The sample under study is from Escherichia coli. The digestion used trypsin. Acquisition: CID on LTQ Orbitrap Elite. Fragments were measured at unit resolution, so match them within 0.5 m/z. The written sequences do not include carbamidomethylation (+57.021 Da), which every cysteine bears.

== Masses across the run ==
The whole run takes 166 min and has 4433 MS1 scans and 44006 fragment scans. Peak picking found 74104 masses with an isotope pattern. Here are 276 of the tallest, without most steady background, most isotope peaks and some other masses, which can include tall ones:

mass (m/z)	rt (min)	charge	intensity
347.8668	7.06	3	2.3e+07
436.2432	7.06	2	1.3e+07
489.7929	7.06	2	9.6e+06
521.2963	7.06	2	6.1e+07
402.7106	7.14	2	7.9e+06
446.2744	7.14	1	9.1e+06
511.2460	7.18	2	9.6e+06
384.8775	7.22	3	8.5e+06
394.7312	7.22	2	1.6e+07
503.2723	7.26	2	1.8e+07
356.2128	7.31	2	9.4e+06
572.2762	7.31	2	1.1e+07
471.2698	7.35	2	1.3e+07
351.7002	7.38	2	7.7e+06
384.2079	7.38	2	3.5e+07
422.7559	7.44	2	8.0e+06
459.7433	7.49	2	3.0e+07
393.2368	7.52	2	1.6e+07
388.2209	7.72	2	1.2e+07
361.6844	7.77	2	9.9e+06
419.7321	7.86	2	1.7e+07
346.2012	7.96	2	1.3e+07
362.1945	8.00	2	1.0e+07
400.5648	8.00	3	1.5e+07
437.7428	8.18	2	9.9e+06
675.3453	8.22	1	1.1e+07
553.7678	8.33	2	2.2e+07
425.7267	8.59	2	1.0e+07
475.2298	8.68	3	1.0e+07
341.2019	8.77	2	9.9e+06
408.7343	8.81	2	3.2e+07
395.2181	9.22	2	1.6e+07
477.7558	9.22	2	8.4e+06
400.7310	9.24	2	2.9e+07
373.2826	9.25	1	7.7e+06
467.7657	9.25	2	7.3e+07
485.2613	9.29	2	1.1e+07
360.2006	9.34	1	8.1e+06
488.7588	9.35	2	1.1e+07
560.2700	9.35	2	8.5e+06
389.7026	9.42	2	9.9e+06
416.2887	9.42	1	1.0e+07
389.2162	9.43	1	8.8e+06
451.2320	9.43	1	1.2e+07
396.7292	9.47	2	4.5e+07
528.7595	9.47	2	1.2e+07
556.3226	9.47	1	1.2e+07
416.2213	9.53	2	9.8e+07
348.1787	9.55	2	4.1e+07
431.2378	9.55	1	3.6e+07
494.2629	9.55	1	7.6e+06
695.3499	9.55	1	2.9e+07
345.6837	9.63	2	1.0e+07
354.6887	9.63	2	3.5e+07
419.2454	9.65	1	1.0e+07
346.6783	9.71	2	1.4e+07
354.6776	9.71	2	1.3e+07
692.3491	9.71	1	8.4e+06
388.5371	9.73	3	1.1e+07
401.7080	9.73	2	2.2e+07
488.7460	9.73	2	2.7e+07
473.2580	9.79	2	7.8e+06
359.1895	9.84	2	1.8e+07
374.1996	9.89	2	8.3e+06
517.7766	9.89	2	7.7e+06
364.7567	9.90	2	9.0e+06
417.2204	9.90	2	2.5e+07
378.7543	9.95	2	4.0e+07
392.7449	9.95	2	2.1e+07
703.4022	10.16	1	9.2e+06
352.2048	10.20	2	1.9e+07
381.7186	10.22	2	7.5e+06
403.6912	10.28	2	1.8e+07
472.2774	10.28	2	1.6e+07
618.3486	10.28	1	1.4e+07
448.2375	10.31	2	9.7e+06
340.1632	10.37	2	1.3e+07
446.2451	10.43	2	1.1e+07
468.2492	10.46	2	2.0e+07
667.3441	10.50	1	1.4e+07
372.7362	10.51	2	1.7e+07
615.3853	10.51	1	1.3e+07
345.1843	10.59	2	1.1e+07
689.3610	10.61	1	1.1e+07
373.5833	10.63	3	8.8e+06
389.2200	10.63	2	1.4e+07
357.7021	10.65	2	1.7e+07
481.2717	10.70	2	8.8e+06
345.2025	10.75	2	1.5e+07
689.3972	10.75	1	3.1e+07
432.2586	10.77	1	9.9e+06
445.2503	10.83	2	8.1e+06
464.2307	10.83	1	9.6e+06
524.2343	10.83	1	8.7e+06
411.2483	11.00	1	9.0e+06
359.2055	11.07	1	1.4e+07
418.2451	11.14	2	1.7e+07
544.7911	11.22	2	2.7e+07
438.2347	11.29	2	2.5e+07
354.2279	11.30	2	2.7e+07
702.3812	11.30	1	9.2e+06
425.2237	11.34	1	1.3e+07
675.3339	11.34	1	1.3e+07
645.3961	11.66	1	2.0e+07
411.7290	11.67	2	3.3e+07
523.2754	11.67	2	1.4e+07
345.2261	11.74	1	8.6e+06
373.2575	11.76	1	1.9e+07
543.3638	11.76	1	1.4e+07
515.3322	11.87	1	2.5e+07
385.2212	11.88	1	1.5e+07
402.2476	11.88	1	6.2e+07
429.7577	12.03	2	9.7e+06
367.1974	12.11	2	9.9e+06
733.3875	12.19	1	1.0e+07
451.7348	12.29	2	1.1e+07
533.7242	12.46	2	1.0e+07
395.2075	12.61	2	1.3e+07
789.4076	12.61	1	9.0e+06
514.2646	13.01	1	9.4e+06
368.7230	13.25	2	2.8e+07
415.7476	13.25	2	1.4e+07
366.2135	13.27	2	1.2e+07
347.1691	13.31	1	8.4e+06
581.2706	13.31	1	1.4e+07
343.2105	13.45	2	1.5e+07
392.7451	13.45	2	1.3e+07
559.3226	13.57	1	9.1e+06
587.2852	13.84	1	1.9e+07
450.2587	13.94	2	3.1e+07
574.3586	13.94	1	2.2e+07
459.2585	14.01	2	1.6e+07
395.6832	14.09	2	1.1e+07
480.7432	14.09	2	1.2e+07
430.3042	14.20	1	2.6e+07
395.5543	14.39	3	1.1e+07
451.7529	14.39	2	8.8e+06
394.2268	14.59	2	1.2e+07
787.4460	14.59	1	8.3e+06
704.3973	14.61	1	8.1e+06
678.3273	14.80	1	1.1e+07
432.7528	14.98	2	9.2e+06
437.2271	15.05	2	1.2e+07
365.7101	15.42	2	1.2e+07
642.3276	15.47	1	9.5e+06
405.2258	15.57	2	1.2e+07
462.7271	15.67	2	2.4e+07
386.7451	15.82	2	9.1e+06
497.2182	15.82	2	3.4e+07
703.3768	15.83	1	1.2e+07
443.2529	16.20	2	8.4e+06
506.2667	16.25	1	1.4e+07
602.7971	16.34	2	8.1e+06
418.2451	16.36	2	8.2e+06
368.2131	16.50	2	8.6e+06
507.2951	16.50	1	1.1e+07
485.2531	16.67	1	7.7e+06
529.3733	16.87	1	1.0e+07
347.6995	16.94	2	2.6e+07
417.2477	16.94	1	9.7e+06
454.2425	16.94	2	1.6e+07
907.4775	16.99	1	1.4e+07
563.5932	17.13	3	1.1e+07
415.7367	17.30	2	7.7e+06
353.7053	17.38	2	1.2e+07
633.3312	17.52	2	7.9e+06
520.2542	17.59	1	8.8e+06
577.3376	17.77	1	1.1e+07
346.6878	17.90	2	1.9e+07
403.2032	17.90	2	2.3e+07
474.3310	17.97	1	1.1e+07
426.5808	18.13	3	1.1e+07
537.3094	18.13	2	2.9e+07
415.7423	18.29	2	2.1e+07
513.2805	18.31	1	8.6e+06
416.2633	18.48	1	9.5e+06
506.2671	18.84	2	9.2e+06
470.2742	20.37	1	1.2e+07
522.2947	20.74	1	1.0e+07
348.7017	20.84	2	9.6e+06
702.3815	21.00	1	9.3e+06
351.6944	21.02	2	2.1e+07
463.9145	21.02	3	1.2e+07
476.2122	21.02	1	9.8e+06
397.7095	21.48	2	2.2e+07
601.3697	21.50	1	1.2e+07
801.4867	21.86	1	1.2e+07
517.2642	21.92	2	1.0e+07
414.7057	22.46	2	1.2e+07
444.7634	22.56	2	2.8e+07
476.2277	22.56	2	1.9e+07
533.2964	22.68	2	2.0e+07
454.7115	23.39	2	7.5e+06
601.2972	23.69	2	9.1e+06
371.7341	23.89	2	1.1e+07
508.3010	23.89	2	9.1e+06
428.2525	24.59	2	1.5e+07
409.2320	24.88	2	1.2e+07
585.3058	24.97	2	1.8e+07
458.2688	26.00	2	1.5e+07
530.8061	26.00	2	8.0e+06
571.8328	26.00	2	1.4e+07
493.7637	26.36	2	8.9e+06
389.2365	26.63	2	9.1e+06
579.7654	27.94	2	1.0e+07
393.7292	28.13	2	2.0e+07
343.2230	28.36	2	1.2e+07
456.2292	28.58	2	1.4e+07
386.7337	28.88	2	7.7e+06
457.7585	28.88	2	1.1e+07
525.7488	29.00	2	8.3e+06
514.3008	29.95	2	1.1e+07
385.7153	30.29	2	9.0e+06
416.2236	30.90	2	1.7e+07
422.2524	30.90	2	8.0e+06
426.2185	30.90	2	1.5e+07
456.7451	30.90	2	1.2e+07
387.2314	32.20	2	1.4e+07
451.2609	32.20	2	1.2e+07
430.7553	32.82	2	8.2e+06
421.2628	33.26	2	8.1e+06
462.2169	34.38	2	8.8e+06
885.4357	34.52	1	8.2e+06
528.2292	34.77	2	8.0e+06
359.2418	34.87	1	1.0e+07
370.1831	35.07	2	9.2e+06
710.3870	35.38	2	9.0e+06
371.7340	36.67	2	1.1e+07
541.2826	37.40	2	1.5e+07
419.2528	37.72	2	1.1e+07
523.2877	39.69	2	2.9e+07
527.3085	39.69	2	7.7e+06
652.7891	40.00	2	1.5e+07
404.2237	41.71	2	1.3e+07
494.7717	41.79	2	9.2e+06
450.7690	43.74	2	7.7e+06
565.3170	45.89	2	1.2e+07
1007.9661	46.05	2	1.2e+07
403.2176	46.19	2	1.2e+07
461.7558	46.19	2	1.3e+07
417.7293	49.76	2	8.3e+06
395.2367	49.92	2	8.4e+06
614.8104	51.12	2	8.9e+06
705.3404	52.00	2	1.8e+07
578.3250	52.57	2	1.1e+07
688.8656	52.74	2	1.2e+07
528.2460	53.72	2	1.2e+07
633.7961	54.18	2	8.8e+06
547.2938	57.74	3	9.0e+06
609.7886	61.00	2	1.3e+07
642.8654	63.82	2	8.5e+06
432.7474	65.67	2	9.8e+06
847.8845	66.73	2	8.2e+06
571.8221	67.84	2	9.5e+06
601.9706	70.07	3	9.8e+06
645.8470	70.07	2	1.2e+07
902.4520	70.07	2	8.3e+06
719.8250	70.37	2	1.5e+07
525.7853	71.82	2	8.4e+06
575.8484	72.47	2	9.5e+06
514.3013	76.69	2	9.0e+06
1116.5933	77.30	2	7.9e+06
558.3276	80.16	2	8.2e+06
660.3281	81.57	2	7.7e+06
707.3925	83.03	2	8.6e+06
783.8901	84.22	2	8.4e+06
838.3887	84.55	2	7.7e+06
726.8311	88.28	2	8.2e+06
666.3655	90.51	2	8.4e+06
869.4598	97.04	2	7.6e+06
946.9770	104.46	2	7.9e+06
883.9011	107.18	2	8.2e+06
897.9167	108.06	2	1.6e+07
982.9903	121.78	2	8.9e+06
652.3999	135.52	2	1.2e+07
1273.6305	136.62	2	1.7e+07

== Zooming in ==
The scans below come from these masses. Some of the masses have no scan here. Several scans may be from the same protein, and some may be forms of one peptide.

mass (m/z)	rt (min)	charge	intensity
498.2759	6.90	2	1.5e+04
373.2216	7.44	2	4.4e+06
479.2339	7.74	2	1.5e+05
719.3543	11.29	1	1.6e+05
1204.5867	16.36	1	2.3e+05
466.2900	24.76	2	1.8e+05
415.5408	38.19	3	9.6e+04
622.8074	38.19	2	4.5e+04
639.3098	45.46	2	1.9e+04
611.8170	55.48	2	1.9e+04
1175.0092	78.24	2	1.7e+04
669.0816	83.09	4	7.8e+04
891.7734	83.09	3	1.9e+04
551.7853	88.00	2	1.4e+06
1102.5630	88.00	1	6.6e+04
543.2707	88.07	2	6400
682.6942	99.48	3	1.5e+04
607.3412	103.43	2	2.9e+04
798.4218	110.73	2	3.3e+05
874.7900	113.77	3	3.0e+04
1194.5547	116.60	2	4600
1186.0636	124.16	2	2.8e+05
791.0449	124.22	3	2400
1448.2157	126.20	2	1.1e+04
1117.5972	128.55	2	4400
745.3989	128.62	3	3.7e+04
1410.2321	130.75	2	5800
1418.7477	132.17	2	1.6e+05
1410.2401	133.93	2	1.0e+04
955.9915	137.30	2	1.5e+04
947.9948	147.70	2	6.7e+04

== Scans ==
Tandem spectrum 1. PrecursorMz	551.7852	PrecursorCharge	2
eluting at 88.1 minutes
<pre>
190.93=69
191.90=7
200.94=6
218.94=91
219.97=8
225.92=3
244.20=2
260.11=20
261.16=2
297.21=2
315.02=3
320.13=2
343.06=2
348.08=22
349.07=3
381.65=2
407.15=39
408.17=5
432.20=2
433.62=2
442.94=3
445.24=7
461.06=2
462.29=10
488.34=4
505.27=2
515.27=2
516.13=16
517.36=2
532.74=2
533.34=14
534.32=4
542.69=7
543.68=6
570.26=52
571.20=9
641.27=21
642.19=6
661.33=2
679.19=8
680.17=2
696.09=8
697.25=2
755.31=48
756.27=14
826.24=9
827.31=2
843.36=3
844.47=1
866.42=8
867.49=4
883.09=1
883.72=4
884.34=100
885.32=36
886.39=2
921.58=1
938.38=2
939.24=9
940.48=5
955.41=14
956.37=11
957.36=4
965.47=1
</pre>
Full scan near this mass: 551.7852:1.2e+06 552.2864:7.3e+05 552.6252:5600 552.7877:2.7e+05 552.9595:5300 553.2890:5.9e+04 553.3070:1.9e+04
What it could be:
1) FAENAYFIK | firm, 99%
Source protein: Tryptophanase (tnaA, P0A853)
Fragment annotation: [(190.93, "a(2)"), (200.94, "b(2)-H2O"), (218.94, "b(2)"), (260.11, "y(2)"), (348.08, "b(3)"), (407.15, "y(3)"), (408.17, "y(3) isotope"), (445.24, "b(4)-NH3"), (462.29, "b(4)"), (515.27, "b(5)-H2O"), (516.13, "b(5)-NH3"), (533.34, "b(5)"), (534.32, "b(5) isotope"), (542.69, "p-H2O^2+"), (570.26, "y(4)"), (571.20, "y(4) isotope"), (641.27, "y(5)"), (642.19, "y(5) isotope"), (679.19, "b(6)-NH3"), (680.17, "b(6)-NH3 isotope"), (696.09, "b(6)"), (697.25, "b(6) isotope"), (755.31, "y(6)"), (756.27, "y(6) isotope"), (826.24, "b(7)-NH3"), (827.31, "b(7)-NH3 isotope"), (843.36, "b(7)"), (844.47, "b(7) isotope"), (866.42, "y(7)-H2O"), (867.49, "y(7)-H2O isotope"), (884.34, "y(7)"), (885.32, "y(7) isotope"), (955.41, "y(8)")]

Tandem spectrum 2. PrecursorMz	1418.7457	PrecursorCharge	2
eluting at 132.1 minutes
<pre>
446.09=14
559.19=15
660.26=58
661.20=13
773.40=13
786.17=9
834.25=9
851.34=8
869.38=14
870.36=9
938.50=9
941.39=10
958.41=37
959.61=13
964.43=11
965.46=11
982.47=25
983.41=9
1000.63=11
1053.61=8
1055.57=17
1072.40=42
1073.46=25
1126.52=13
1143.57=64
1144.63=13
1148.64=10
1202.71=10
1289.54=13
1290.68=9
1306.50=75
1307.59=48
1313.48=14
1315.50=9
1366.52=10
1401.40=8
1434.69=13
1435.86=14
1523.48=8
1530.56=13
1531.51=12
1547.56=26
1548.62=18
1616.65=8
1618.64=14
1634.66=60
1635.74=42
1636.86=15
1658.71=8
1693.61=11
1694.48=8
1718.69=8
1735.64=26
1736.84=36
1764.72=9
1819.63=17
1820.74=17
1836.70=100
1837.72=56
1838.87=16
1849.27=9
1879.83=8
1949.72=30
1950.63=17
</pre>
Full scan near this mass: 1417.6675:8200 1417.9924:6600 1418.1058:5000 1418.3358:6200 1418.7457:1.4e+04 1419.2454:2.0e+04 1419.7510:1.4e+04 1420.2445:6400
What it could be:
1) LTTLQDNTITTSLQYANGQITLNGQK | firm, 99%
Source protein: Protein YdgA (ydgA, P77804)
Fragment annotation: [(446.09, "y(4)"), (559.19, "y(5)"), (660.26, "y(6)"), (661.20, "y(6) isotope"), (773.40, "y(7)"), (786.17, "b(7)"), (869.38, "b(8)-H2O"), (941.39, "y(9)-NH3"), (958.41, "y(9)"), (982.47, "b(9)-H2O"), (1072.40, "y(10)"), (1126.52, "y(11)-NH3"), (1143.57, "y(11)"), (1144.63, "y(11) isotope"), (1289.54, "b(12)"), (1290.68, "b(12) isotope"), (1306.50, "y(12)"), (1307.59, "y(12) isotope"), (1434.69, "y(13)"), (1435.86, "y(13) isotope"), (1530.56, "b(14)"), (1531.51, "b(14) isotope"), (1547.56, "y(14)"), (1548.62, "y(14) isotope"), (1616.65, "y(15)-H2O"), (1634.66, "y(15)"), (1635.74, "y(15) isotope"), (1693.61, "b(15)"), (1694.48, "b(15) isotope"), (1718.69, "y(16)-NH3"), (1735.64, "y(16)"), (1764.72, "b(16)"), (1836.70, "y(17)"), (1837.72, "y(17) isotope"), (1949.72, "y(18)"), (1950.63, "y(18) isotope")]

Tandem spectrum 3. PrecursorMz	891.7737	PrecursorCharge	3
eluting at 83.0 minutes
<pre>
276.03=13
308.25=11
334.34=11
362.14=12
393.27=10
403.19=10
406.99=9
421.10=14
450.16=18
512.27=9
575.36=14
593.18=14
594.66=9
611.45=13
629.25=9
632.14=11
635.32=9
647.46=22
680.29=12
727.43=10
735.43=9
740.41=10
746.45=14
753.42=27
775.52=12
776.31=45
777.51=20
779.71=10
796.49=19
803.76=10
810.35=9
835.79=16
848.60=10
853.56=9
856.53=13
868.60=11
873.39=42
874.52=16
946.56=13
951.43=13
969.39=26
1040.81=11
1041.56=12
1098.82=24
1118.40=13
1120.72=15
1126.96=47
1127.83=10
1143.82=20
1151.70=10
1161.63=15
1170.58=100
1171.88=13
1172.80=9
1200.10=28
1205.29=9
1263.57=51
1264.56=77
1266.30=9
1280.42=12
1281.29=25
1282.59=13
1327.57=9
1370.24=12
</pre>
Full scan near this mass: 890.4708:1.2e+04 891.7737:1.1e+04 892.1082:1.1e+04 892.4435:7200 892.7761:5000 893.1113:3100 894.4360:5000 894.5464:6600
What it could be:
1) IGYSGDSSSDISLKPLNYEQKDEK | firm, 99%
Source protein: Protein YdgA (ydgA, P77804)
Fragment annotation: [(276.03, "y(2)"), (403.19, "b(4)-H2O"), (421.10, "b(4)"), (450.16, "a(5)"), (593.18, "b(6)"), (629.25, "y(5)-H2O"), (680.29, "b(7)"), (776.31, "y(6)"), (777.51, "y(6) isotope"), (796.49, "y(13)^2+"), (969.39, "b(10)"), (1098.82, "y(19)^2+"), (1126.96, "y(20)^2+"), (1161.63, "y(21)-H2O^2+"), (1170.58, "y(21)^2+"), (1263.57, "y(10)"), (1264.56, "b(23)^2+ or b(13)-H2O"), (1280.42, "y(23)^2+"), (1282.59, "b(13)")]

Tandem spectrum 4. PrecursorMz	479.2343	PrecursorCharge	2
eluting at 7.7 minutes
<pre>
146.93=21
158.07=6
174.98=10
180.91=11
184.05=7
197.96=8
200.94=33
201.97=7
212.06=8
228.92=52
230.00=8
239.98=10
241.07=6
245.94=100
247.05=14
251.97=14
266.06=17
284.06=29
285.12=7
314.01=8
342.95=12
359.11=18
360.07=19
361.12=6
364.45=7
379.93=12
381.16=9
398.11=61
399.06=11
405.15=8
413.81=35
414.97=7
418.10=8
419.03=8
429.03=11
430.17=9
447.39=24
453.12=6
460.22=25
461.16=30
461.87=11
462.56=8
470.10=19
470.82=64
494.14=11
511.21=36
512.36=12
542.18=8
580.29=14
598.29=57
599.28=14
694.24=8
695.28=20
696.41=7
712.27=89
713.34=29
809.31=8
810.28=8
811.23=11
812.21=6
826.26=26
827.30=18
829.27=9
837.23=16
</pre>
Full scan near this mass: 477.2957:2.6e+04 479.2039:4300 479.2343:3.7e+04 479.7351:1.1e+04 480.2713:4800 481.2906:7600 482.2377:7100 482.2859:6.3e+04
What it could be:
1) MNNSINHK | firm, 99%
Source protein: Adenine deaminase (ade, P31441)
Fragment annotation: [(146.93, "y(1)"), (228.92, "b(2)-NH3"), (245.94, "b(2)"), (266.06, "y(2)-H2O"), (284.06, "y(2)"), (342.95, "b(3)-NH3"), (360.07, "b(3)"), (361.12, "b(3) isotope"), (398.11, "y(3)"), (399.06, "y(3) isotope"), (413.81, "y(7)^2+"), (429.03, "b(4)-H2O"), (470.10, "p-H2O^2+"), (494.14, "y(4)-NH3"), (511.21, "y(4)"), (512.36, "y(4) isotope"), (542.18, "b(5)-H2O"), (598.29, "y(5)"), (599.28, "y(5) isotope"), (694.24, "y(6)-H2O"), (695.28, "y(6)-NH3"), (696.41, "y(6)-NH3 isotope"), (712.27, "y(6)"), (713.34, "y(6) isotope"), (809.31, "y(7)-NH3"), (811.23, "b(7)"), (812.21, "b(7) isotope"), (826.26, "y(7)"), (827.30, "y(7) isotope")]

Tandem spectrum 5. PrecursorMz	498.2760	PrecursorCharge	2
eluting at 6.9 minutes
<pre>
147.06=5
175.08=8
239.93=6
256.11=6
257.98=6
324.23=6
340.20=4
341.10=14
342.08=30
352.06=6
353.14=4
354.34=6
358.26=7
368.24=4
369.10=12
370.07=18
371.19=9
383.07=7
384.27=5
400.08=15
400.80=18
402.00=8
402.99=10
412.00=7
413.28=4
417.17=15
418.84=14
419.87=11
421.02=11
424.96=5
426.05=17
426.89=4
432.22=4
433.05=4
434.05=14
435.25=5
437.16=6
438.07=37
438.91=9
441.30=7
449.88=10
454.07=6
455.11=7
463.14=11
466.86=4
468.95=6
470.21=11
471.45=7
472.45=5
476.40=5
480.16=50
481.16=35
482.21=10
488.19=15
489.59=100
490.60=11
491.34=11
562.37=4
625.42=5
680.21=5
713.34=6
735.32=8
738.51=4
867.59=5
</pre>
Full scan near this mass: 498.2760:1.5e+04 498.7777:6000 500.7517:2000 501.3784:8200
What it could be:
1) QELHAGGRK | firm, 99%
Source protein: G/U mismatch-specific DNA glycosylase (mug, P0A9H1)
Fragment annotation: [(147.06, "y(1)"), (257.98, "b(2)"), (342.08, "y(3)-H2O"), (370.07, "y(7)^2+"), (417.17, "y(4)"), (488.19, "y(5)"), (489.59, "p-H2O^2+"), (491.34, "b(4)-NH3"), (562.37, "b(5)-NH3"), (625.42, "y(6)"), (738.51, "y(7)"), (867.59, "y(8)")]

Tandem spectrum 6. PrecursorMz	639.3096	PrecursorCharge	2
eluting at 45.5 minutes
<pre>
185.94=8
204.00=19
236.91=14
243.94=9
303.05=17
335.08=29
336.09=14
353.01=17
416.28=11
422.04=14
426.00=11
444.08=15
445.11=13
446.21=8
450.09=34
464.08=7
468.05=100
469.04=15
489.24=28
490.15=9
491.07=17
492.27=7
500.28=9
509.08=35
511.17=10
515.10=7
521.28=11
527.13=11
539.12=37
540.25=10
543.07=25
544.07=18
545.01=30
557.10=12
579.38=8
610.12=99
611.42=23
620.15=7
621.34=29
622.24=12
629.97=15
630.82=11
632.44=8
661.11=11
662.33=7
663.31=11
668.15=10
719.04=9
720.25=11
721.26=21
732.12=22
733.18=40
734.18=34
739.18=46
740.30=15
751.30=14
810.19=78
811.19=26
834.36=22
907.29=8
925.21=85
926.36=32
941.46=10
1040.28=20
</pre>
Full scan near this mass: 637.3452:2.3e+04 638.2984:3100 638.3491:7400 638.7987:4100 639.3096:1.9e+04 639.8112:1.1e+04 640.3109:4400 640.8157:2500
What it could be:
1) [Gln->pyro-Glu]-QLKDAETSSMGK | firm, 99%
Source protein: L(+)-tartrate dehydratase subunit alpha (ttdA, Q8XBK7)
Fragment annotation: [(185.94, "y(2)-H2O"), (204.00, "y(2)"), (335.08, "y(3) or b(3)-H2O"), (353.01, "b(3)"), (422.04, "y(4)"), (450.09, "b(4)-H2O"), (468.05, "b(4)"), (469.04, "b(4) isotope"), (491.07, "y(5)-H2O"), (509.08, "y(5)"), (511.17, "a(5)"), (527.13, "y(10)^2+"), (539.12, "b(5)"), (540.25, "b(5) isotope"), (610.12, "y(6)"), (668.15, "b(6)"), (739.18, "y(7)"), (740.30, "y(7) isotope"), (751.30, "b(7)-H2O"), (810.19, "y(8)"), (811.19, "y(8) isotope"), (907.29, "y(9)-H2O"), (925.21, "y(9)"), (926.36, "y(9) isotope")]

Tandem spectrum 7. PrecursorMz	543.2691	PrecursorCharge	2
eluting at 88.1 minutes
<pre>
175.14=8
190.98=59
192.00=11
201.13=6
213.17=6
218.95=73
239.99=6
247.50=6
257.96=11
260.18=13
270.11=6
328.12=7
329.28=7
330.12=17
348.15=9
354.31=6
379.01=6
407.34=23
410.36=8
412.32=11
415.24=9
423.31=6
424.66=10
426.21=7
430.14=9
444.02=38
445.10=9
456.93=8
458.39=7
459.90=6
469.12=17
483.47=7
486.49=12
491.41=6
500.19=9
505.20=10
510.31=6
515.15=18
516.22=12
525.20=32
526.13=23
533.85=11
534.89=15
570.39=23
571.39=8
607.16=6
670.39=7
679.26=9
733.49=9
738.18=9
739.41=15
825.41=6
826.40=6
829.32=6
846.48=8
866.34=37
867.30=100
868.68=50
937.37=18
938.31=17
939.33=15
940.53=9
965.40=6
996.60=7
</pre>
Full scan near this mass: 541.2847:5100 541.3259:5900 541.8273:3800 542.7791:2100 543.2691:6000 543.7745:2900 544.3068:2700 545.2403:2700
Relative to scan 1, this peptide measures about 17.03 Da lighter. The peaks in common include scan 1's b(2), b(3), y(2), y(3) and y(4). Moved by the same mass: that scan's b(6) to 679.26, y(6) to 738.18, y(7) to 867.30.
What it could be:
1) FAEN[Ammonia-loss]AYFIK | fair, 70%
Source protein: Tryptophanase (tnaA, P0A853), if the peptide is right
Fragment annotation: [(190.98, "a(2)"), (201.13, "b(2)-H2O"), (218.95, "b(2)"), (260.18, "y(2)"), (330.12, "b(3)-H2O"), (348.15, "b(3)"), (407.34, "y(3)"), (570.39, "y(4)"), (571.39, "y(4) isotope"), (679.26, "b(6)"), (738.18, "y(6)"), (867.30, "y(7)")]

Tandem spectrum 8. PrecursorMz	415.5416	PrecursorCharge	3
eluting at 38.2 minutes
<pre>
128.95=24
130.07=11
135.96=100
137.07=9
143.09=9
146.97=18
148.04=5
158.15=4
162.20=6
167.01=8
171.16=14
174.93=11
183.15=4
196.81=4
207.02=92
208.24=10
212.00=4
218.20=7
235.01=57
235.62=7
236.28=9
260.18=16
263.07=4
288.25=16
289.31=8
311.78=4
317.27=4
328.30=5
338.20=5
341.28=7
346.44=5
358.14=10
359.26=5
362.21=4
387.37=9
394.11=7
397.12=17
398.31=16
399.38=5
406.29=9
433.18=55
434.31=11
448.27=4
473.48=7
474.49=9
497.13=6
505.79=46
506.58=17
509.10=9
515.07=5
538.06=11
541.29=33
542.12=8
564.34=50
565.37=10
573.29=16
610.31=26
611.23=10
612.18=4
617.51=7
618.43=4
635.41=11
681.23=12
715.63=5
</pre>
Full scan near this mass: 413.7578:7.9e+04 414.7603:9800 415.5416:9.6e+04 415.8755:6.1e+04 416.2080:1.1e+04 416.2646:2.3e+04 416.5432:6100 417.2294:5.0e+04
What it could be:
1) YADM[Oxidation]LAMSAKK | firm, 99%
Source protein: Tryptophanase (tnaA, P0A853)
Fragment annotation: [(135.96, "imm(Y)"), (146.97, "y(1)"), (207.02, "a(2)"), (235.01, "b(2)"), (341.28, "b(6)^2+"), (433.18, "y(4)"), (434.31, "y(4) isotope"), (448.27, "y(8)^2+"), (497.13, "b(4)"), (505.79, "y(9)^2+"), (541.29, "y(10)^2+"), (564.34, "y(5)"), (565.37, "y(5) isotope"), (610.31, "b(5)"), (611.23, "b(5) isotope"), (635.41, "y(6)"), (681.23, "b(6)")]

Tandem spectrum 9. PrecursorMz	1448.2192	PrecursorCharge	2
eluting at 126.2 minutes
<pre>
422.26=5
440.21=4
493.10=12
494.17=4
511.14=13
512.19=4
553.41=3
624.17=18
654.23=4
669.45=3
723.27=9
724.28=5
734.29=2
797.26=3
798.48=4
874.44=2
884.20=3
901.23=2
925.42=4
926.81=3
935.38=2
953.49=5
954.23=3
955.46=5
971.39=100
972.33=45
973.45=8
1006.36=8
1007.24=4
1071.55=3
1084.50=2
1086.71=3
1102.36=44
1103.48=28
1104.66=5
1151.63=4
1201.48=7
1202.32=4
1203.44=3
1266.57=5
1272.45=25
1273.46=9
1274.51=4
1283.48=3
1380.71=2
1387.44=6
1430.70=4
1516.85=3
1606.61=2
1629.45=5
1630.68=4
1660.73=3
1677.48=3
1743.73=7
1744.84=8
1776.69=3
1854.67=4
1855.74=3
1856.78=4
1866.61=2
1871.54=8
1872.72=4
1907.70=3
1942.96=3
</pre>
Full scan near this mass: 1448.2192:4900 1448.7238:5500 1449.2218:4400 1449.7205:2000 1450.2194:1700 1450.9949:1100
What it could be:
1) [Gln->pyro-Glu]-QLQSALVETAQNNQDAVMPGYTHLQR | firm, 99%
Source protein: Argininosuccinate lyase (argH, P11447)
Fragment annotation: [(422.26, "b(4)-H2O"), (440.21, "b(4)"), (493.10, "b(5)-H2O"), (511.14, "b(5)"), (512.19, "b(5) isotope"), (553.41, "y(4)"), (624.17, "b(6)"), (654.23, "y(5)"), (723.27, "b(7)"), (724.28, "b(7) isotope"), (874.44, "y(7)"), (925.42, "a(9)"), (935.38, "b(9)-H2O"), (971.39, "y(8)"), (972.33, "y(8) isotope"), (1006.36, "b(10)-H2O"), (1084.50, "y(9)-H2O"), (1102.36, "y(9)"), (1103.48, "y(9) isotope"), (1201.48, "y(10)"), (1202.32, "y(10) isotope"), (1266.57, "b(12)"), (1272.45, "y(11)"), (1273.46, "y(11) isotope"), (1380.71, "b(13)"), (1387.44, "y(12)"), (1606.61, "b(15)-NH3"), (1743.73, "y(15)"), (1744.84, "y(15) isotope"), (1776.69, "b(17)-NH3"), (1854.67, "y(16)-NH3"), (1855.74, "y(16)-NH3 isotope"), (1871.54, "y(16)"), (1872.72, "y(16) isotope"), (1907.70, "b(18)-NH3"), (1942.96, "y(17)")]

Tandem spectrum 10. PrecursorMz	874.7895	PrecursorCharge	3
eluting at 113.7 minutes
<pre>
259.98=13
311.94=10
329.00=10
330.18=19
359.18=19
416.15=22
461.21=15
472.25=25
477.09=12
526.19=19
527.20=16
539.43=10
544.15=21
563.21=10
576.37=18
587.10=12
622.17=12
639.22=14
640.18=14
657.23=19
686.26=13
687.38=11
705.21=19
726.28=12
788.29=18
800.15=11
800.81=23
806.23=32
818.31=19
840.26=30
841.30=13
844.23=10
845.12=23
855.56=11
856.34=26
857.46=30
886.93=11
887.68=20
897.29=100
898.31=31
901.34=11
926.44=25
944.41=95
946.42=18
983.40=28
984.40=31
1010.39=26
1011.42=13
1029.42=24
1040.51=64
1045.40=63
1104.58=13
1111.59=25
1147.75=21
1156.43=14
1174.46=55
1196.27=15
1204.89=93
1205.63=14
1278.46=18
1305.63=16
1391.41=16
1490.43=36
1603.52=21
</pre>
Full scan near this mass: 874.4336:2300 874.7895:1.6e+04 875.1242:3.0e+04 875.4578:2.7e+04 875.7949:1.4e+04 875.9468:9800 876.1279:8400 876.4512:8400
What it could be:
1) TINSQLDYSLNSLKVQNQDLGSGK | firm, 99%
Source protein: Protein YdgA (ydgA, P77804)
Fragment annotation: [(329.00, "b(3)"), (330.18, "y(4)-H2O"), (416.15, "b(4)"), (461.21, "y(5)"), (526.19, "b(5)-H2O"), (544.15, "b(5)"), (576.37, "y(6)"), (639.22, "b(6)-H2O"), (657.23, "b(6)"), (686.26, "y(7)-H2O"), (800.81, "y(15)^2+"), (818.31, "y(8)"), (844.23, "y(16)^2+"), (926.44, "y(17)^2+"), (946.42, "y(9)"), (983.40, "y(18)^2+"), (1040.51, "y(19)^2+"), (1045.40, "y(10)"), (1147.75, "y(21)^2+"), (1156.43, "y(11)-NH3"), (1204.89, "y(22)^2+")]

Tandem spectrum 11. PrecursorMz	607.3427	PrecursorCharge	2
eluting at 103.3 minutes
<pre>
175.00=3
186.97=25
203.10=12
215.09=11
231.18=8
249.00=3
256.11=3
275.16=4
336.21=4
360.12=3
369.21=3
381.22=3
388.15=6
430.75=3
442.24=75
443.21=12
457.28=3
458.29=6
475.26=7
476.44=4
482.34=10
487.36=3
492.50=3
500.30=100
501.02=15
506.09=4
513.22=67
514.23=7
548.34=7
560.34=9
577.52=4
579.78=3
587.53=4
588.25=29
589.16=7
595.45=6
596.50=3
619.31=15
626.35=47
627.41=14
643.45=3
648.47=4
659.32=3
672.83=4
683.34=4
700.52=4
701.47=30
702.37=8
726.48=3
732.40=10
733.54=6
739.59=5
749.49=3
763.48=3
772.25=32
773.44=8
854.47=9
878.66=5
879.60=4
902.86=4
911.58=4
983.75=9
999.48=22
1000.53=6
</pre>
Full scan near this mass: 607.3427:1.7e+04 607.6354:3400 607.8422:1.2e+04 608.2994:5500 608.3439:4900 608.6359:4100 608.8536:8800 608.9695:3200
What it could be:
1) MVEDILAPGLR | good, 90%
Source protein: G/U mismatch-specific DNA glycosylase (mug, P0A9H1)
Fragment annotation: [(175.00, "y(1)"), (203.10, "a(2)"), (231.18, "b(2)"), (360.12, "b(3)"), (442.24, "y(4)"), (443.21, "y(4) isotope"), (457.28, "b(4)-H2O"), (475.26, "b(4)"), (513.22, "y(5)"), (514.23, "y(5) isotope"), (560.34, "a(5)"), (588.25, "b(5)"), (589.16, "b(5) isotope"), (626.35, "y(6)"), (627.41, "y(6) isotope"), (683.34, "b(6)-H2O"), (701.47, "b(6)"), (702.37, "b(6) isotope"), (739.59, "y(7)"), (772.25, "b(7)"), (773.44, "b(7) isotope"), (854.47, "y(8)"), (983.75, "y(9)")]

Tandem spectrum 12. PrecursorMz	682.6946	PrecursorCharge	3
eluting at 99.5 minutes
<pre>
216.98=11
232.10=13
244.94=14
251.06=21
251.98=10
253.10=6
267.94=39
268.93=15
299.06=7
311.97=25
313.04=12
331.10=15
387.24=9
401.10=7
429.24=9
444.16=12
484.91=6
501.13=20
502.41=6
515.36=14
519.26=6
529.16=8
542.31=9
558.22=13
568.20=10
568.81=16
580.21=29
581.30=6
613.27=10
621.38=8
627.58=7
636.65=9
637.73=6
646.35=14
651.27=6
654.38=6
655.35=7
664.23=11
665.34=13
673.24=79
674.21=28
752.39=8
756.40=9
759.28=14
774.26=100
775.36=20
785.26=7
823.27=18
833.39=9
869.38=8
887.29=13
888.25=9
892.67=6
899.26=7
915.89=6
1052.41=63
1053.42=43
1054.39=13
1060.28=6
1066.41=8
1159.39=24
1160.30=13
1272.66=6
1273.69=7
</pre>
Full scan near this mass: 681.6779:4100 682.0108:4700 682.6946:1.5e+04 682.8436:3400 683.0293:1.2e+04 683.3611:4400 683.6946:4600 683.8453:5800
What it could be:
1) LMDSIAKGDEVLTNGGLVGR with an M+1 precursor | good, 90%
Source protein: Sec translocon accessory complex subunit YajC (yajC, P0ADZ9)
Fragment annotation: [(216.98, "a(2)"), (232.10, "y(2)"), (244.94, "b(2)"), (251.06, "y(5)^2+"), (331.10, "y(3)"), (387.24, "y(8)^2+"), (444.16, "y(4)"), (501.13, "y(5)"), (558.22, "y(6)"), (580.21, "b(11)^2+"), (613.27, "b(6)-H2O"), (636.65, "b(12)^2+"), (654.38, "y(7)-H2O"), (655.35, "y(7)-NH3"), (759.28, "b(7)"), (869.38, "y(9)-NH3"), (1060.28, "b(10)"), (1159.39, "b(11)"), (1160.30, "b(11) isotope"), (1272.66, "b(12)")]

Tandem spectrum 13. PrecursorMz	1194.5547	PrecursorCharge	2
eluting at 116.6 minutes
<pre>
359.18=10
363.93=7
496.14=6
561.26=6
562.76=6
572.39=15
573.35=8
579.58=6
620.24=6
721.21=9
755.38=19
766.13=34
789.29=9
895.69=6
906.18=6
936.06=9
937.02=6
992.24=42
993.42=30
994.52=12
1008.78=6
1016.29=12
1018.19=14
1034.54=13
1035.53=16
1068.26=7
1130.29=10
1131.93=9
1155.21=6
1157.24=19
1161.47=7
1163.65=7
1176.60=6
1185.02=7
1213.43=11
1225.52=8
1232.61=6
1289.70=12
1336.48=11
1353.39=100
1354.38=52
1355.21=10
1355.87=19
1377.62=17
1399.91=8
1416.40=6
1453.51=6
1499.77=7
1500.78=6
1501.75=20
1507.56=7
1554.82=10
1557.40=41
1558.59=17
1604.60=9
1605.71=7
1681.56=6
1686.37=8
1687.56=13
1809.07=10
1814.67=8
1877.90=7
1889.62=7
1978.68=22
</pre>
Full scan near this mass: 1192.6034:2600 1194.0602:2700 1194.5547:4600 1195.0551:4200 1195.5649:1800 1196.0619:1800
What it could be:
1) TLCVVQEGFPTYGGLEGGAM[Oxidation]ER with an M+1 precursor | speculative, 15%
2) TLCVVQEGFPTYGGLEGGAM[Oxidation]ER[Deamidated] | speculative, 10%
Source protein: Tryptophanase (tnaA, P0A853), if the peptide is right
Fragment annotation, taking the likeliest candidate: [(561.26, "y(5)-H2O"), (992.24, "y(10)"), (993.42, "y(10) isotope"), (1016.29, "b(9)-H2O"), (1034.54, "b(9)"), (1155.21, "y(11)"), (1185.02, "p-H2O^2+"), (1232.61, "b(11)"), (1336.48, "y(13)-NH3"), (1353.39, "y(13)"), (1354.38, "y(13) isotope"), (1377.62, "b(12)-H2O"), (1557.40, "y(15)"), (1558.59, "y(15) isotope"), (1604.60, "b(15)-H2O"), (1686.37, "y(16)"), (1814.67, "y(17)")]

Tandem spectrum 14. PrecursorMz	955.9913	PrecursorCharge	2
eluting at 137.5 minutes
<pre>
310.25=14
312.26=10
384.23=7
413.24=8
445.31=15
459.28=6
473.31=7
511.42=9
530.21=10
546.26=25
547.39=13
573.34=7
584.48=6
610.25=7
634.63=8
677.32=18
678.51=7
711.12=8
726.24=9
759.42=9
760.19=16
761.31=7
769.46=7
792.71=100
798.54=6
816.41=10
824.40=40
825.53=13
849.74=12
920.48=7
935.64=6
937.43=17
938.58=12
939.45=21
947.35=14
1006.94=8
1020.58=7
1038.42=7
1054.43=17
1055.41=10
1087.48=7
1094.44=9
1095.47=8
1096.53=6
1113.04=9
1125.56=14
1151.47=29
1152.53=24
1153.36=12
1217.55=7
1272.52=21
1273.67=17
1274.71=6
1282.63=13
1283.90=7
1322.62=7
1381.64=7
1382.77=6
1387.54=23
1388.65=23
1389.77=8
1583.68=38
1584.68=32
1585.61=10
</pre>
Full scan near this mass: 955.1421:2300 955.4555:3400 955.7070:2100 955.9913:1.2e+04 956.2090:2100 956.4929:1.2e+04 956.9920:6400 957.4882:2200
What it could be:
1) LTIPVDM[Oxidation]ATEFMTQVAK | firm, 99%
Source protein: Protein YdgA (ydgA, P77804)
Fragment annotation: [(310.25, "b(3)-H2O"), (445.31, "y(4)"), (546.26, "y(5)"), (677.32, "y(6)"), (678.51, "y(6) isotope"), (792.71, "y(14)^2+"), (824.40, "y(7)"), (825.53, "y(7) isotope"), (1054.43, "y(9)"), (1055.41, "y(9) isotope"), (1087.48, "b(10)"), (1125.56, "y(10)"), (1217.55, "b(11)-NH3"), (1272.52, "y(11)"), (1273.67, "y(11) isotope"), (1387.54, "y(12)"), (1388.65, "y(12) isotope"), (1583.68, "y(14)"), (1584.68, "y(14) isotope")]

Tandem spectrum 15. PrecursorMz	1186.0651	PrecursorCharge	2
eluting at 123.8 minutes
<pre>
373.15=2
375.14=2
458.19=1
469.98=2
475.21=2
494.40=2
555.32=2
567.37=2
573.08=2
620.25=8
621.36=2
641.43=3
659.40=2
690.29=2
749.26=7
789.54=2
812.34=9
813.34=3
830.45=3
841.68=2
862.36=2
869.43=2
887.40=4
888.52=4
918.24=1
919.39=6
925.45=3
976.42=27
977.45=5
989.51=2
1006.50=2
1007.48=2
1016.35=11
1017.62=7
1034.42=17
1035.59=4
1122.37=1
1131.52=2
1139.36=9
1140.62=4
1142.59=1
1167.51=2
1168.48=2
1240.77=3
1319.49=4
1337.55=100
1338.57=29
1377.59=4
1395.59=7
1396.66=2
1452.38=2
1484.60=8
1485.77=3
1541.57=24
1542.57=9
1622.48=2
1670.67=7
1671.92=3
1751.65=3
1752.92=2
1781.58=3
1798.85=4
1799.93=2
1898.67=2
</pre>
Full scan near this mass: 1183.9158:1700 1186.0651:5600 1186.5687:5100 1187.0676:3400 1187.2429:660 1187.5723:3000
What it could be:
1) TLCVVQEGFPTYGGLEGGAMER | firm, 99%
Source protein: Tryptophanase (tnaA, P0A853)
Fragment annotation: [(375.14, "b(3)"), (555.32, "b(5)-H2O"), (620.25, "y(6)"), (621.36, "y(6) isotope"), (749.26, "y(7)"), (812.34, "b(7)-H2O"), (830.45, "b(7)"), (862.36, "y(8)"), (869.43, "b(8)-H2O"), (887.40, "b(8)"), (919.39, "y(9)"), (976.42, "y(10)"), (977.45, "y(10) isotope"), (1016.35, "b(9)-H2O"), (1034.42, "b(9)"), (1035.59, "b(9) isotope"), (1131.52, "b(10)"), (1139.36, "y(11)"), (1319.49, "y(13)-H2O"), (1337.55, "y(13)"), (1338.57, "y(13) isotope"), (1377.59, "b(12)-H2O"), (1395.59, "b(12)"), (1396.66, "b(12) isotope"), (1484.60, "y(14)"), (1485.77, "y(14) isotope"), (1541.57, "y(15)"), (1542.57, "y(15) isotope"), (1670.67, "y(16)"), (1751.65, "b(16)"), (1798.85, "y(17)"), (1799.93, "y(17) isotope")]

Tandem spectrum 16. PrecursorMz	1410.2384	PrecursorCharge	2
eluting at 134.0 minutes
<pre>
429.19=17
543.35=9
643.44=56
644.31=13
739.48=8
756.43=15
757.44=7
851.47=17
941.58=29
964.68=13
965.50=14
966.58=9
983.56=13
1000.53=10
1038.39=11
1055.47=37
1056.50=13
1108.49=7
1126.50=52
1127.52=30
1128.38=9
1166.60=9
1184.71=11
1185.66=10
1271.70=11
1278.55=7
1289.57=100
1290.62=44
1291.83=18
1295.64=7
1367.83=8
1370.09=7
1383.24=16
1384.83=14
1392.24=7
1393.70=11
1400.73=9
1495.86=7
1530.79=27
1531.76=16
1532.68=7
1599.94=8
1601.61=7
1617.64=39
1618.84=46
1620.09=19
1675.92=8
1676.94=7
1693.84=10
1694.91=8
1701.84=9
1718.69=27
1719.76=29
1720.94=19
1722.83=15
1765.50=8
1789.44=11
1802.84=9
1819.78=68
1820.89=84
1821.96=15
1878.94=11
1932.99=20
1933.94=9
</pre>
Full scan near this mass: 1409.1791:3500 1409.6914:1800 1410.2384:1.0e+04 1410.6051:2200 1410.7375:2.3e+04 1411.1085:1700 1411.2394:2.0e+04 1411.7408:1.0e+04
What it could be:
1) LTTLQDNTITTSLQYANGQITLN[Ammonia-loss]GQK | speculative, 30%
2) LTTLQDNTITTSLQYANGQITLNGQ[Ammonia-loss]K | speculative, 10%
Source protein: Protein YdgA (ydgA, P77804), if the peptide is right
Fragment annotation, taking the likeliest candidate: [(429.19, "b(4) or y(4)"), (643.44, "y(6)"), (739.48, "y(7)-NH3"), (756.43, "y(7)"), (757.44, "y(7) isotope"), (941.58, "y(9)"), (983.56, "b(9)-NH3"), (1000.53, "b(9)"), (1038.39, "y(10)-NH3"), (1055.47, "y(10)"), (1056.50, "y(10) isotope"), (1108.49, "y(11)-H2O"), (1126.50, "y(11)"), (1127.52, "y(11) isotope"), (1184.71, "b(11)-H2O"), (1271.70, "b(12)-H2O or y(12)-H2O"), (1289.57, "y(12) or b(12)"), (1530.79, "y(14) or b(14)"), (1599.94, "y(15)-H2O"), (1617.64, "y(15)"), (1675.92, "b(15)-H2O"), (1676.94, "b(15)-H2O isotope"), (1693.84, "b(15)"), (1694.91, "b(15) isotope"), (1701.84, "y(16)-NH3"), (1718.69, "y(16)"), (1719.76, "y(16) isotope"), (1802.84, "y(17)-NH3"), (1819.78, "y(17)"), (1820.89, "y(17) isotope"), (1878.94, "b(17)"), (1932.99, "y(18)"), (1933.94, "y(18) isotope")]

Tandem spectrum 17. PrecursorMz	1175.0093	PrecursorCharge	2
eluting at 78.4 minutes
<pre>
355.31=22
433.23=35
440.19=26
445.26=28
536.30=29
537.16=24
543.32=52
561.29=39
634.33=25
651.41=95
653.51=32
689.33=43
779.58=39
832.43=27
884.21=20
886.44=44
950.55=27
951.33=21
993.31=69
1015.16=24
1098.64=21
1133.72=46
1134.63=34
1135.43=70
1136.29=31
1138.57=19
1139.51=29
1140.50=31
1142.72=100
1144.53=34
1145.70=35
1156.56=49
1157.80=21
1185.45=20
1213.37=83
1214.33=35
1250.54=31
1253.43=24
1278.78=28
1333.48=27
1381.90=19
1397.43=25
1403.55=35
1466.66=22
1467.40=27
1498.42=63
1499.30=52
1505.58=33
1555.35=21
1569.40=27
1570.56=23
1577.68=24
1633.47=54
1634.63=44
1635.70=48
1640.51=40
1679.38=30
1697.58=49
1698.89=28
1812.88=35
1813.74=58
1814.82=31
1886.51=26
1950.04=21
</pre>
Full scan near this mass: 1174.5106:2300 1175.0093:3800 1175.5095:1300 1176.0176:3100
What it could be: unassigned

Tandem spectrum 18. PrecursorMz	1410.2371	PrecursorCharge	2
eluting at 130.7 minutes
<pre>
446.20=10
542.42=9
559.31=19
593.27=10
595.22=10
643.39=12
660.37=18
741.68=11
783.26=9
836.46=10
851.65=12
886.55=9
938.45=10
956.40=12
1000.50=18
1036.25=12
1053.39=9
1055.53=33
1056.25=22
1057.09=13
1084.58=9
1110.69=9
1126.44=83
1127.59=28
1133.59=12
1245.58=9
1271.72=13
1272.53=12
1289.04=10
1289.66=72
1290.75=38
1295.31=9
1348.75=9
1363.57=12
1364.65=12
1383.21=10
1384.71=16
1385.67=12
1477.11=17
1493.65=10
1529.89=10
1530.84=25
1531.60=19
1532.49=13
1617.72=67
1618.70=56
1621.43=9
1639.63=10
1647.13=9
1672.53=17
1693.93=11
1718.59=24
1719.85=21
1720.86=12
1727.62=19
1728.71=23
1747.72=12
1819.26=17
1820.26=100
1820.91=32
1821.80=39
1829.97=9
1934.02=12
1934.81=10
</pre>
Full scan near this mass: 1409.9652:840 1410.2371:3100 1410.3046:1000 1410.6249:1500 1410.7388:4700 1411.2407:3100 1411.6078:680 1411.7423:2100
What it could be:
1) LTTLQDNTITTSLQYAN[Ammonia-loss]GQITLNGQK | speculative, 25%
2) LTTLQDNTITTSLQYANGQ[Ammonia-loss]ITLNGQK | speculative, 10%
Source protein: Protein YdgA (ydgA, P77804), if the peptide is right
Fragment annotation, taking the likeliest candidate: [(446.20, "y(4)"), (559.31, "y(5)"), (643.39, "y(6)-NH3"), (660.37, "y(6)"), (1000.50, "b(9)"), (1055.53, "y(10)"), (1084.58, "b(10)-NH3"), (1126.44, "y(11)"), (1127.59, "y(11) isotope"), (1271.72, "b(12)-H2O or y(12)-H2O"), (1289.66, "y(12) or b(12)"), (1384.71, "b(13)-H2O"), (1530.84, "b(14) or y(14)"), (1617.72, "y(15)"), (1618.70, "y(15) isotope"), (1693.93, "b(15)")]

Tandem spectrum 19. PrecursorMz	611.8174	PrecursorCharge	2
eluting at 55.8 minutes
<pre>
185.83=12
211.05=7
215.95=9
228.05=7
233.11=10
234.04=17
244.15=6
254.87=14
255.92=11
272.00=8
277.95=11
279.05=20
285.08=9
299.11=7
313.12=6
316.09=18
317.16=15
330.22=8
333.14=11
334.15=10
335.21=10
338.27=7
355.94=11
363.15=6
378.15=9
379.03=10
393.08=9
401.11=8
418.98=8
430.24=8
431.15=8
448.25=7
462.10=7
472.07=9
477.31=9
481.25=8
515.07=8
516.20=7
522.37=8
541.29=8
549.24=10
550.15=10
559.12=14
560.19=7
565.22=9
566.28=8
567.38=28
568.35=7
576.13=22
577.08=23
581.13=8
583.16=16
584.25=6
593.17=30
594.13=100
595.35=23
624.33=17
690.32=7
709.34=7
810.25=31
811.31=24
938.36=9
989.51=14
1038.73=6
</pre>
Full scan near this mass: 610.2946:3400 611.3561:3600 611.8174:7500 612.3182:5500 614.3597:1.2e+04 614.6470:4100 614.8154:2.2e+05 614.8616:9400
What it could be:
1) GQVKWFNESK | firm, 99%
Source protein: Cold shock-like protein CspC (cspC, P0A9Y8)
Fragment annotation: [(185.83, "b(2)"), (215.95, "y(2)-H2O"), (234.04, "y(2)"), (285.08, "b(3)"), (363.15, "y(3)"), (477.31, "y(4)"), (581.13, "b(5)-H2O"), (624.33, "y(5)"), (810.25, "y(6)"), (938.36, "y(7)"), (989.51, "b(8)")]

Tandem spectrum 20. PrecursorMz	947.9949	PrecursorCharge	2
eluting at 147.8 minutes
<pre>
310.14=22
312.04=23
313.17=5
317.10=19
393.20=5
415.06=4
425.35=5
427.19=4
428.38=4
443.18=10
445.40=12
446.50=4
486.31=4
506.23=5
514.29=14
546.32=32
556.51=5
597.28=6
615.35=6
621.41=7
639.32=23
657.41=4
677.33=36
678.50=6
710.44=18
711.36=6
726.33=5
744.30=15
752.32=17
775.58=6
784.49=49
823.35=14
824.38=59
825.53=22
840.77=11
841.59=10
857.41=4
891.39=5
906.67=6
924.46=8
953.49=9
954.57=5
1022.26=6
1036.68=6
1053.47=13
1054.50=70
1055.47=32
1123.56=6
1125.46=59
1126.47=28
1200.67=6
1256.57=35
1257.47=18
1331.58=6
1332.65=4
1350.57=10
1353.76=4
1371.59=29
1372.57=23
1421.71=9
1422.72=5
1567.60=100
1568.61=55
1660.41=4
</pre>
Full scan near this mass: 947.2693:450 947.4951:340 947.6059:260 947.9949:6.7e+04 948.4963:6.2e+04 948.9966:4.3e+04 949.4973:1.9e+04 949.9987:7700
Relative to scan 14, the neutral mass is about 15.99 Da lighter. Shared peaks include that scan's y(4), y(5), y(6), y(7), y(9) and y(10). Shifted by that mass, divided by the ion's charge: that scan's y(11) to 1256.57, y(12) to 1371.59, y(14) to 1567.60, y(14)^2+ to 784.49.
What it could be:
1) LTIPVDMATEFMTQVAK | firm, 99%
Source protein: Protein YdgA (ydgA, P77804)
Fragment annotation: [(310.14, "b(3)-H2O"), (317.10, "y(3)"), (425.35, "b(4)"), (427.19, "y(4)-H2O"), (445.40, "y(4)"), (446.50, "y(4) isotope"), (506.23, "b(5)-H2O"), (546.32, "y(5)"), (621.41, "b(6)-H2O"), (639.32, "b(6)"), (677.33, "y(6)"), (678.50, "y(6) isotope"), (752.32, "b(7)-H2O"), (784.49, "y(14)^2+"), (823.35, "b(8)-H2O"), (824.38, "y(7)"), (825.53, "y(7) isotope"), (840.77, "y(15)^2+"), (891.39, "y(16)^2+"), (924.46, "b(9)-H2O"), (953.49, "y(8)"), (954.57, "y(8) isotope"), (1053.47, "b(10)-H2O"), (1054.50, "y(9)"), (1055.47, "y(9) isotope"), (1125.46, "y(10)"), (1126.47, "y(10) isotope"), (1200.67, "b(11)-H2O"), (1256.57, "y(11)"), (1257.47, "y(11) isotope"), (1331.58, "b(12)-H2O"), (1332.65, "b(12)-H2O isotope"), (1371.59, "y(12)"), (1372.57, "y(12) isotope"), (1567.60, "y(14)"), (1568.61, "y(14) isotope")]

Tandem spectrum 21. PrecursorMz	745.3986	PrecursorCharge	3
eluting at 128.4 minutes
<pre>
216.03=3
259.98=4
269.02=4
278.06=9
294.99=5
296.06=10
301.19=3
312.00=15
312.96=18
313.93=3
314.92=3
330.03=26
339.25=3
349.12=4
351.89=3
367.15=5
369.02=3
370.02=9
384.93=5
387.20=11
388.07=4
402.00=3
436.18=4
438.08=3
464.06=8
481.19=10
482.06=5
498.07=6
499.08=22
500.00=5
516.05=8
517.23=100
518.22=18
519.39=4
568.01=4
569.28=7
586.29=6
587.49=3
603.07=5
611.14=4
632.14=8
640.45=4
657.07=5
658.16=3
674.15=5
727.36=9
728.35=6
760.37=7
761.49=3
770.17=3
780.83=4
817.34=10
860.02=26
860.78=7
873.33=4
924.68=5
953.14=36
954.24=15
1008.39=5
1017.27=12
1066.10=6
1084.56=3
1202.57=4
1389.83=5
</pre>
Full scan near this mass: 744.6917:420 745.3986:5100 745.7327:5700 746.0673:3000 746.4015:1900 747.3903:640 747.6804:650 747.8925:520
What it could be:
1) NSQGESALNLSLFLKDPATTK | firm, 99%
Source protein: Protein YdgA (ydgA, P77804)
Fragment annotation: [(312.00, "b(3)-H2O"), (312.96, "b(3)-NH3"), (330.03, "b(3)"), (349.12, "y(3)"), (369.02, "b(4)-H2O"), (370.02, "b(4)-NH3"), (387.20, "b(4)"), (498.07, "b(5)-H2O"), (516.05, "b(5)"), (517.23, "y(5)"), (518.22, "y(5) isotope"), (603.07, "b(6)"), (632.14, "y(6)"), (674.15, "b(7)"), (760.37, "y(7)"), (761.49, "y(7) isotope"), (770.17, "b(8)-NH3"), (780.83, "y(14)^2+"), (860.02, "y(16)^2+"), (924.68, "y(17)^2+"), (953.14, "y(18)^2+"), (1017.27, "y(19)^2+")]

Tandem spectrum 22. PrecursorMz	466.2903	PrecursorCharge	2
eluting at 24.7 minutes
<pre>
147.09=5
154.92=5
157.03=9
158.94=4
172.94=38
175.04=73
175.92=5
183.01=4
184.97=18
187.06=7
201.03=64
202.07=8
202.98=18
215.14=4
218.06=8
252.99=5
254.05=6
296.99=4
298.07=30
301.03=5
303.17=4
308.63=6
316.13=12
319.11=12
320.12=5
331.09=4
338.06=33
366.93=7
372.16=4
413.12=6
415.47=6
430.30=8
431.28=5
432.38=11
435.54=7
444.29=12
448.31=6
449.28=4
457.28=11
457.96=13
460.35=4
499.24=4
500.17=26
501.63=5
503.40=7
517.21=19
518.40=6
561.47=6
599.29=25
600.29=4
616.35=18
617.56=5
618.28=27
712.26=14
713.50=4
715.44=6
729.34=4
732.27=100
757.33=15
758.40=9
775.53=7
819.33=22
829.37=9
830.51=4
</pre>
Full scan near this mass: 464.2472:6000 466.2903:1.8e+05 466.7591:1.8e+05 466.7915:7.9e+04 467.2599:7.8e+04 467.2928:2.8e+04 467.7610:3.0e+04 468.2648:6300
What it could be:
1) TTIVSVRR | firm, 99%
Source protein: ATP-dependent protease subunit HslV (hslV, P0A7C0)
Fragment annotation: [(157.03, "y(1)-H2O"), (175.04, "y(1) or a(2)"), (184.97, "b(2)-H2O"), (202.98, "b(2)"), (298.07, "b(3)-H2O"), (308.63, "y(5)^2+"), (316.13, "b(3)"), (331.09, "y(2)"), (430.30, "y(3)"), (457.28, "p-H2O^2+"), (499.24, "y(4)-H2O"), (500.17, "y(4)-NH3"), (517.21, "y(4)"), (518.40, "y(4) isotope"), (599.29, "y(5)-NH3"), (600.29, "y(5)-NH3 isotope"), (616.35, "y(5)"), (757.33, "b(7)"), (758.40, "b(7) isotope")]

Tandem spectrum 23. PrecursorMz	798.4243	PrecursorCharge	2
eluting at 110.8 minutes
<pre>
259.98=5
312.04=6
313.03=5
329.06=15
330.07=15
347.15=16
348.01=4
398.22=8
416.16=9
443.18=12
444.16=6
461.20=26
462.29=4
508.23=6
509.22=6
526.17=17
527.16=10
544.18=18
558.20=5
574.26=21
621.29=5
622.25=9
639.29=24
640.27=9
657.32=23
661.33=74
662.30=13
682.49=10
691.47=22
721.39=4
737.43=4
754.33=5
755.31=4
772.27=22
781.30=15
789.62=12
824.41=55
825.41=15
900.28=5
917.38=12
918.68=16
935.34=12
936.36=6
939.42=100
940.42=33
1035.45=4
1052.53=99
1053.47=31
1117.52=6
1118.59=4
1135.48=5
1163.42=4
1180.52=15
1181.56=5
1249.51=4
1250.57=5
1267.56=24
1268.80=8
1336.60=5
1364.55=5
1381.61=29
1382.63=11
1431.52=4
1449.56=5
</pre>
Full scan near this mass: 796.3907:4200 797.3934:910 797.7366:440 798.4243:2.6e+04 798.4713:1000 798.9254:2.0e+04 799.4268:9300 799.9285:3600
Compared with scan 10, this peptide measures about 1026.51 Da lighter. The peaks in common include that scan's b(3), b(4), b(5) and b(6). Moved by the same mass, divided by the ion's charge: that scan's y(22)^2+ to 691.47 (y(12)^2+ here).
What it could be:
1) TINSQLDYSLNSLK | firm, 99%
Source protein: Protein YdgA (ydgA, P77804)
Fragment annotation: [(259.98, "y(2)"), (312.04, "b(3)-NH3"), (329.06, "b(3)"), (347.15, "y(3)"), (398.22, "b(4)-H2O"), (416.16, "b(4)"), (443.18, "y(4)-H2O"), (461.20, "y(4)"), (462.29, "y(4) isotope"), (526.17, "b(5)-H2O"), (544.18, "b(5)"), (574.26, "y(5)"), (639.29, "b(6)-H2O"), (657.32, "b(6)"), (661.33, "y(6)"), (662.30, "y(6) isotope"), (682.49, "y(12)-H2O^2+"), (691.47, "y(12)^2+"), (754.33, "b(7)-H2O"), (772.27, "b(7)"), (789.62, "p-H2O^2+"), (824.41, "y(7)"), (825.41, "y(7) isotope"), (917.38, "b(8)-H2O"), (935.34, "b(8)"), (936.36, "b(8) isotope"), (939.42, "y(8)"), (940.42, "y(8) isotope"), (1035.45, "y(9)-NH3"), (1052.53, "y(9)"), (1053.47, "y(9) isotope"), (1117.52, "b(10)-H2O"), (1135.48, "b(10)"), (1163.42, "y(10)-NH3"), (1180.52, "y(10)"), (1181.56, "y(10) isotope"), (1249.51, "b(11)"), (1250.57, "y(11)-NH3"), (1267.56, "y(11)"), (1336.60, "b(12)"), (1364.55, "y(12)-NH3"), (1381.61, "y(12)"), (1382.63, "y(12) isotope"), (1431.52, "b(13)-H2O"), (1449.56, "b(13)")]

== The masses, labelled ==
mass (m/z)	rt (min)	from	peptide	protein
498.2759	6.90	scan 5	QELHAGGRK	mug
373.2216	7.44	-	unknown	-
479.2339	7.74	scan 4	MNNSINHK	ade
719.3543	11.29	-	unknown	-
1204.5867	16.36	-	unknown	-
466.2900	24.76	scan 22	TTIVSVRR	hslV
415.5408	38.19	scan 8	YADM[Oxidation]LAMSAKK	tnaA
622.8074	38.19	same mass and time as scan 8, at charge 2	YADM[Oxidation]LAMSAKK	tnaA
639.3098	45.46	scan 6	[Gln->pyro-Glu]-QLKDAETSSMGK	ttdA
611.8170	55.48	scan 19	GQVKWFNESK	cspC
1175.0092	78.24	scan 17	unknown	-
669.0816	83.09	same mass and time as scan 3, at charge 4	IGYSGDSSSDISLKPLNYEQKDEK	ydgA
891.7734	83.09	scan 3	IGYSGDSSSDISLKPLNYEQKDEK	ydgA
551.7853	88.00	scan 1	FAENAYFIK	tnaA
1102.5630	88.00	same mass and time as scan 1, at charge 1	FAENAYFIK	tnaA
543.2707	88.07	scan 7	FAEN[Ammonia-loss]AYFIK (uncertain)	tnaA, if the peptide is right
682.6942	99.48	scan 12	LMDSIAKGDEVLTNGGLVGR with an M+1 precursor	yajC
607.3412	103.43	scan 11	MVEDILAPGLR	mug
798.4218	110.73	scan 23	TINSQLDYSLNSLK	ydgA
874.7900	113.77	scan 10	TINSQLDYSLNSLKVQNQDLGSGK	ydgA
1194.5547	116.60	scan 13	TLCVVQEGFPTYGGLEGGAM[Oxidation]ER with an M+1 precursor (only a guess)	tnaA, if the peptide is right
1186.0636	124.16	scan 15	TLCVVQEGFPTYGGLEGGAMER	tnaA
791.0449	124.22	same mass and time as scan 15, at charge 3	TLCVVQEGFPTYGGLEGGAMER	tnaA
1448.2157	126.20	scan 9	[Gln->pyro-Glu]-QLQSALVETAQNNQDAVMPGYTHLQR	argH
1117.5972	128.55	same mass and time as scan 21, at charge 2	NSQGESALNLSLFLKDPATTK	ydgA
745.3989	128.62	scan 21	NSQGESALNLSLFLKDPATTK	ydgA
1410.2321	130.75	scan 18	LTTLQDNTITTSLQYAN[Ammonia-loss]GQITLNGQK (only a guess)	ydgA, if the peptide is right
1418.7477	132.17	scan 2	LTTLQDNTITTSLQYANGQITLNGQK	ydgA
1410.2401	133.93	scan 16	LTTLQDNTITTSLQYANGQITLN[Ammonia-loss]GQK (only a guess)	ydgA, if the peptide is right
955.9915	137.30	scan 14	LTIPVDM[Oxidation]ATEFMTQVAK	ydgA
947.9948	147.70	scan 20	LTIPVDMATEFMTQVAK	ydgA

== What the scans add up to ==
- Scans 1, 8 and 15: 3 peptides of Tryptophanase (tnaA, P0A853). These scans cover residues 231-239, 260-270 and 296-317 of its 471 residues. Scans 7 and 13 may belong here too.
- Scans 2, 3, 10, 14, 20, 21 and 23: 6 peptides of Protein YdgA (ydgA, P77804). These scans cover residues 147-170, 271-294, 365-385, 406-422 and 451-476 of its 502 residues. Scans 16 and 18 may belong here too.
- Scans 5 and 11: 2 peptides of G/U mismatch-specific DNA glycosylase (mug, P0A9H1). These scans cover residues 1-11 and 83-91 of its 168 residues.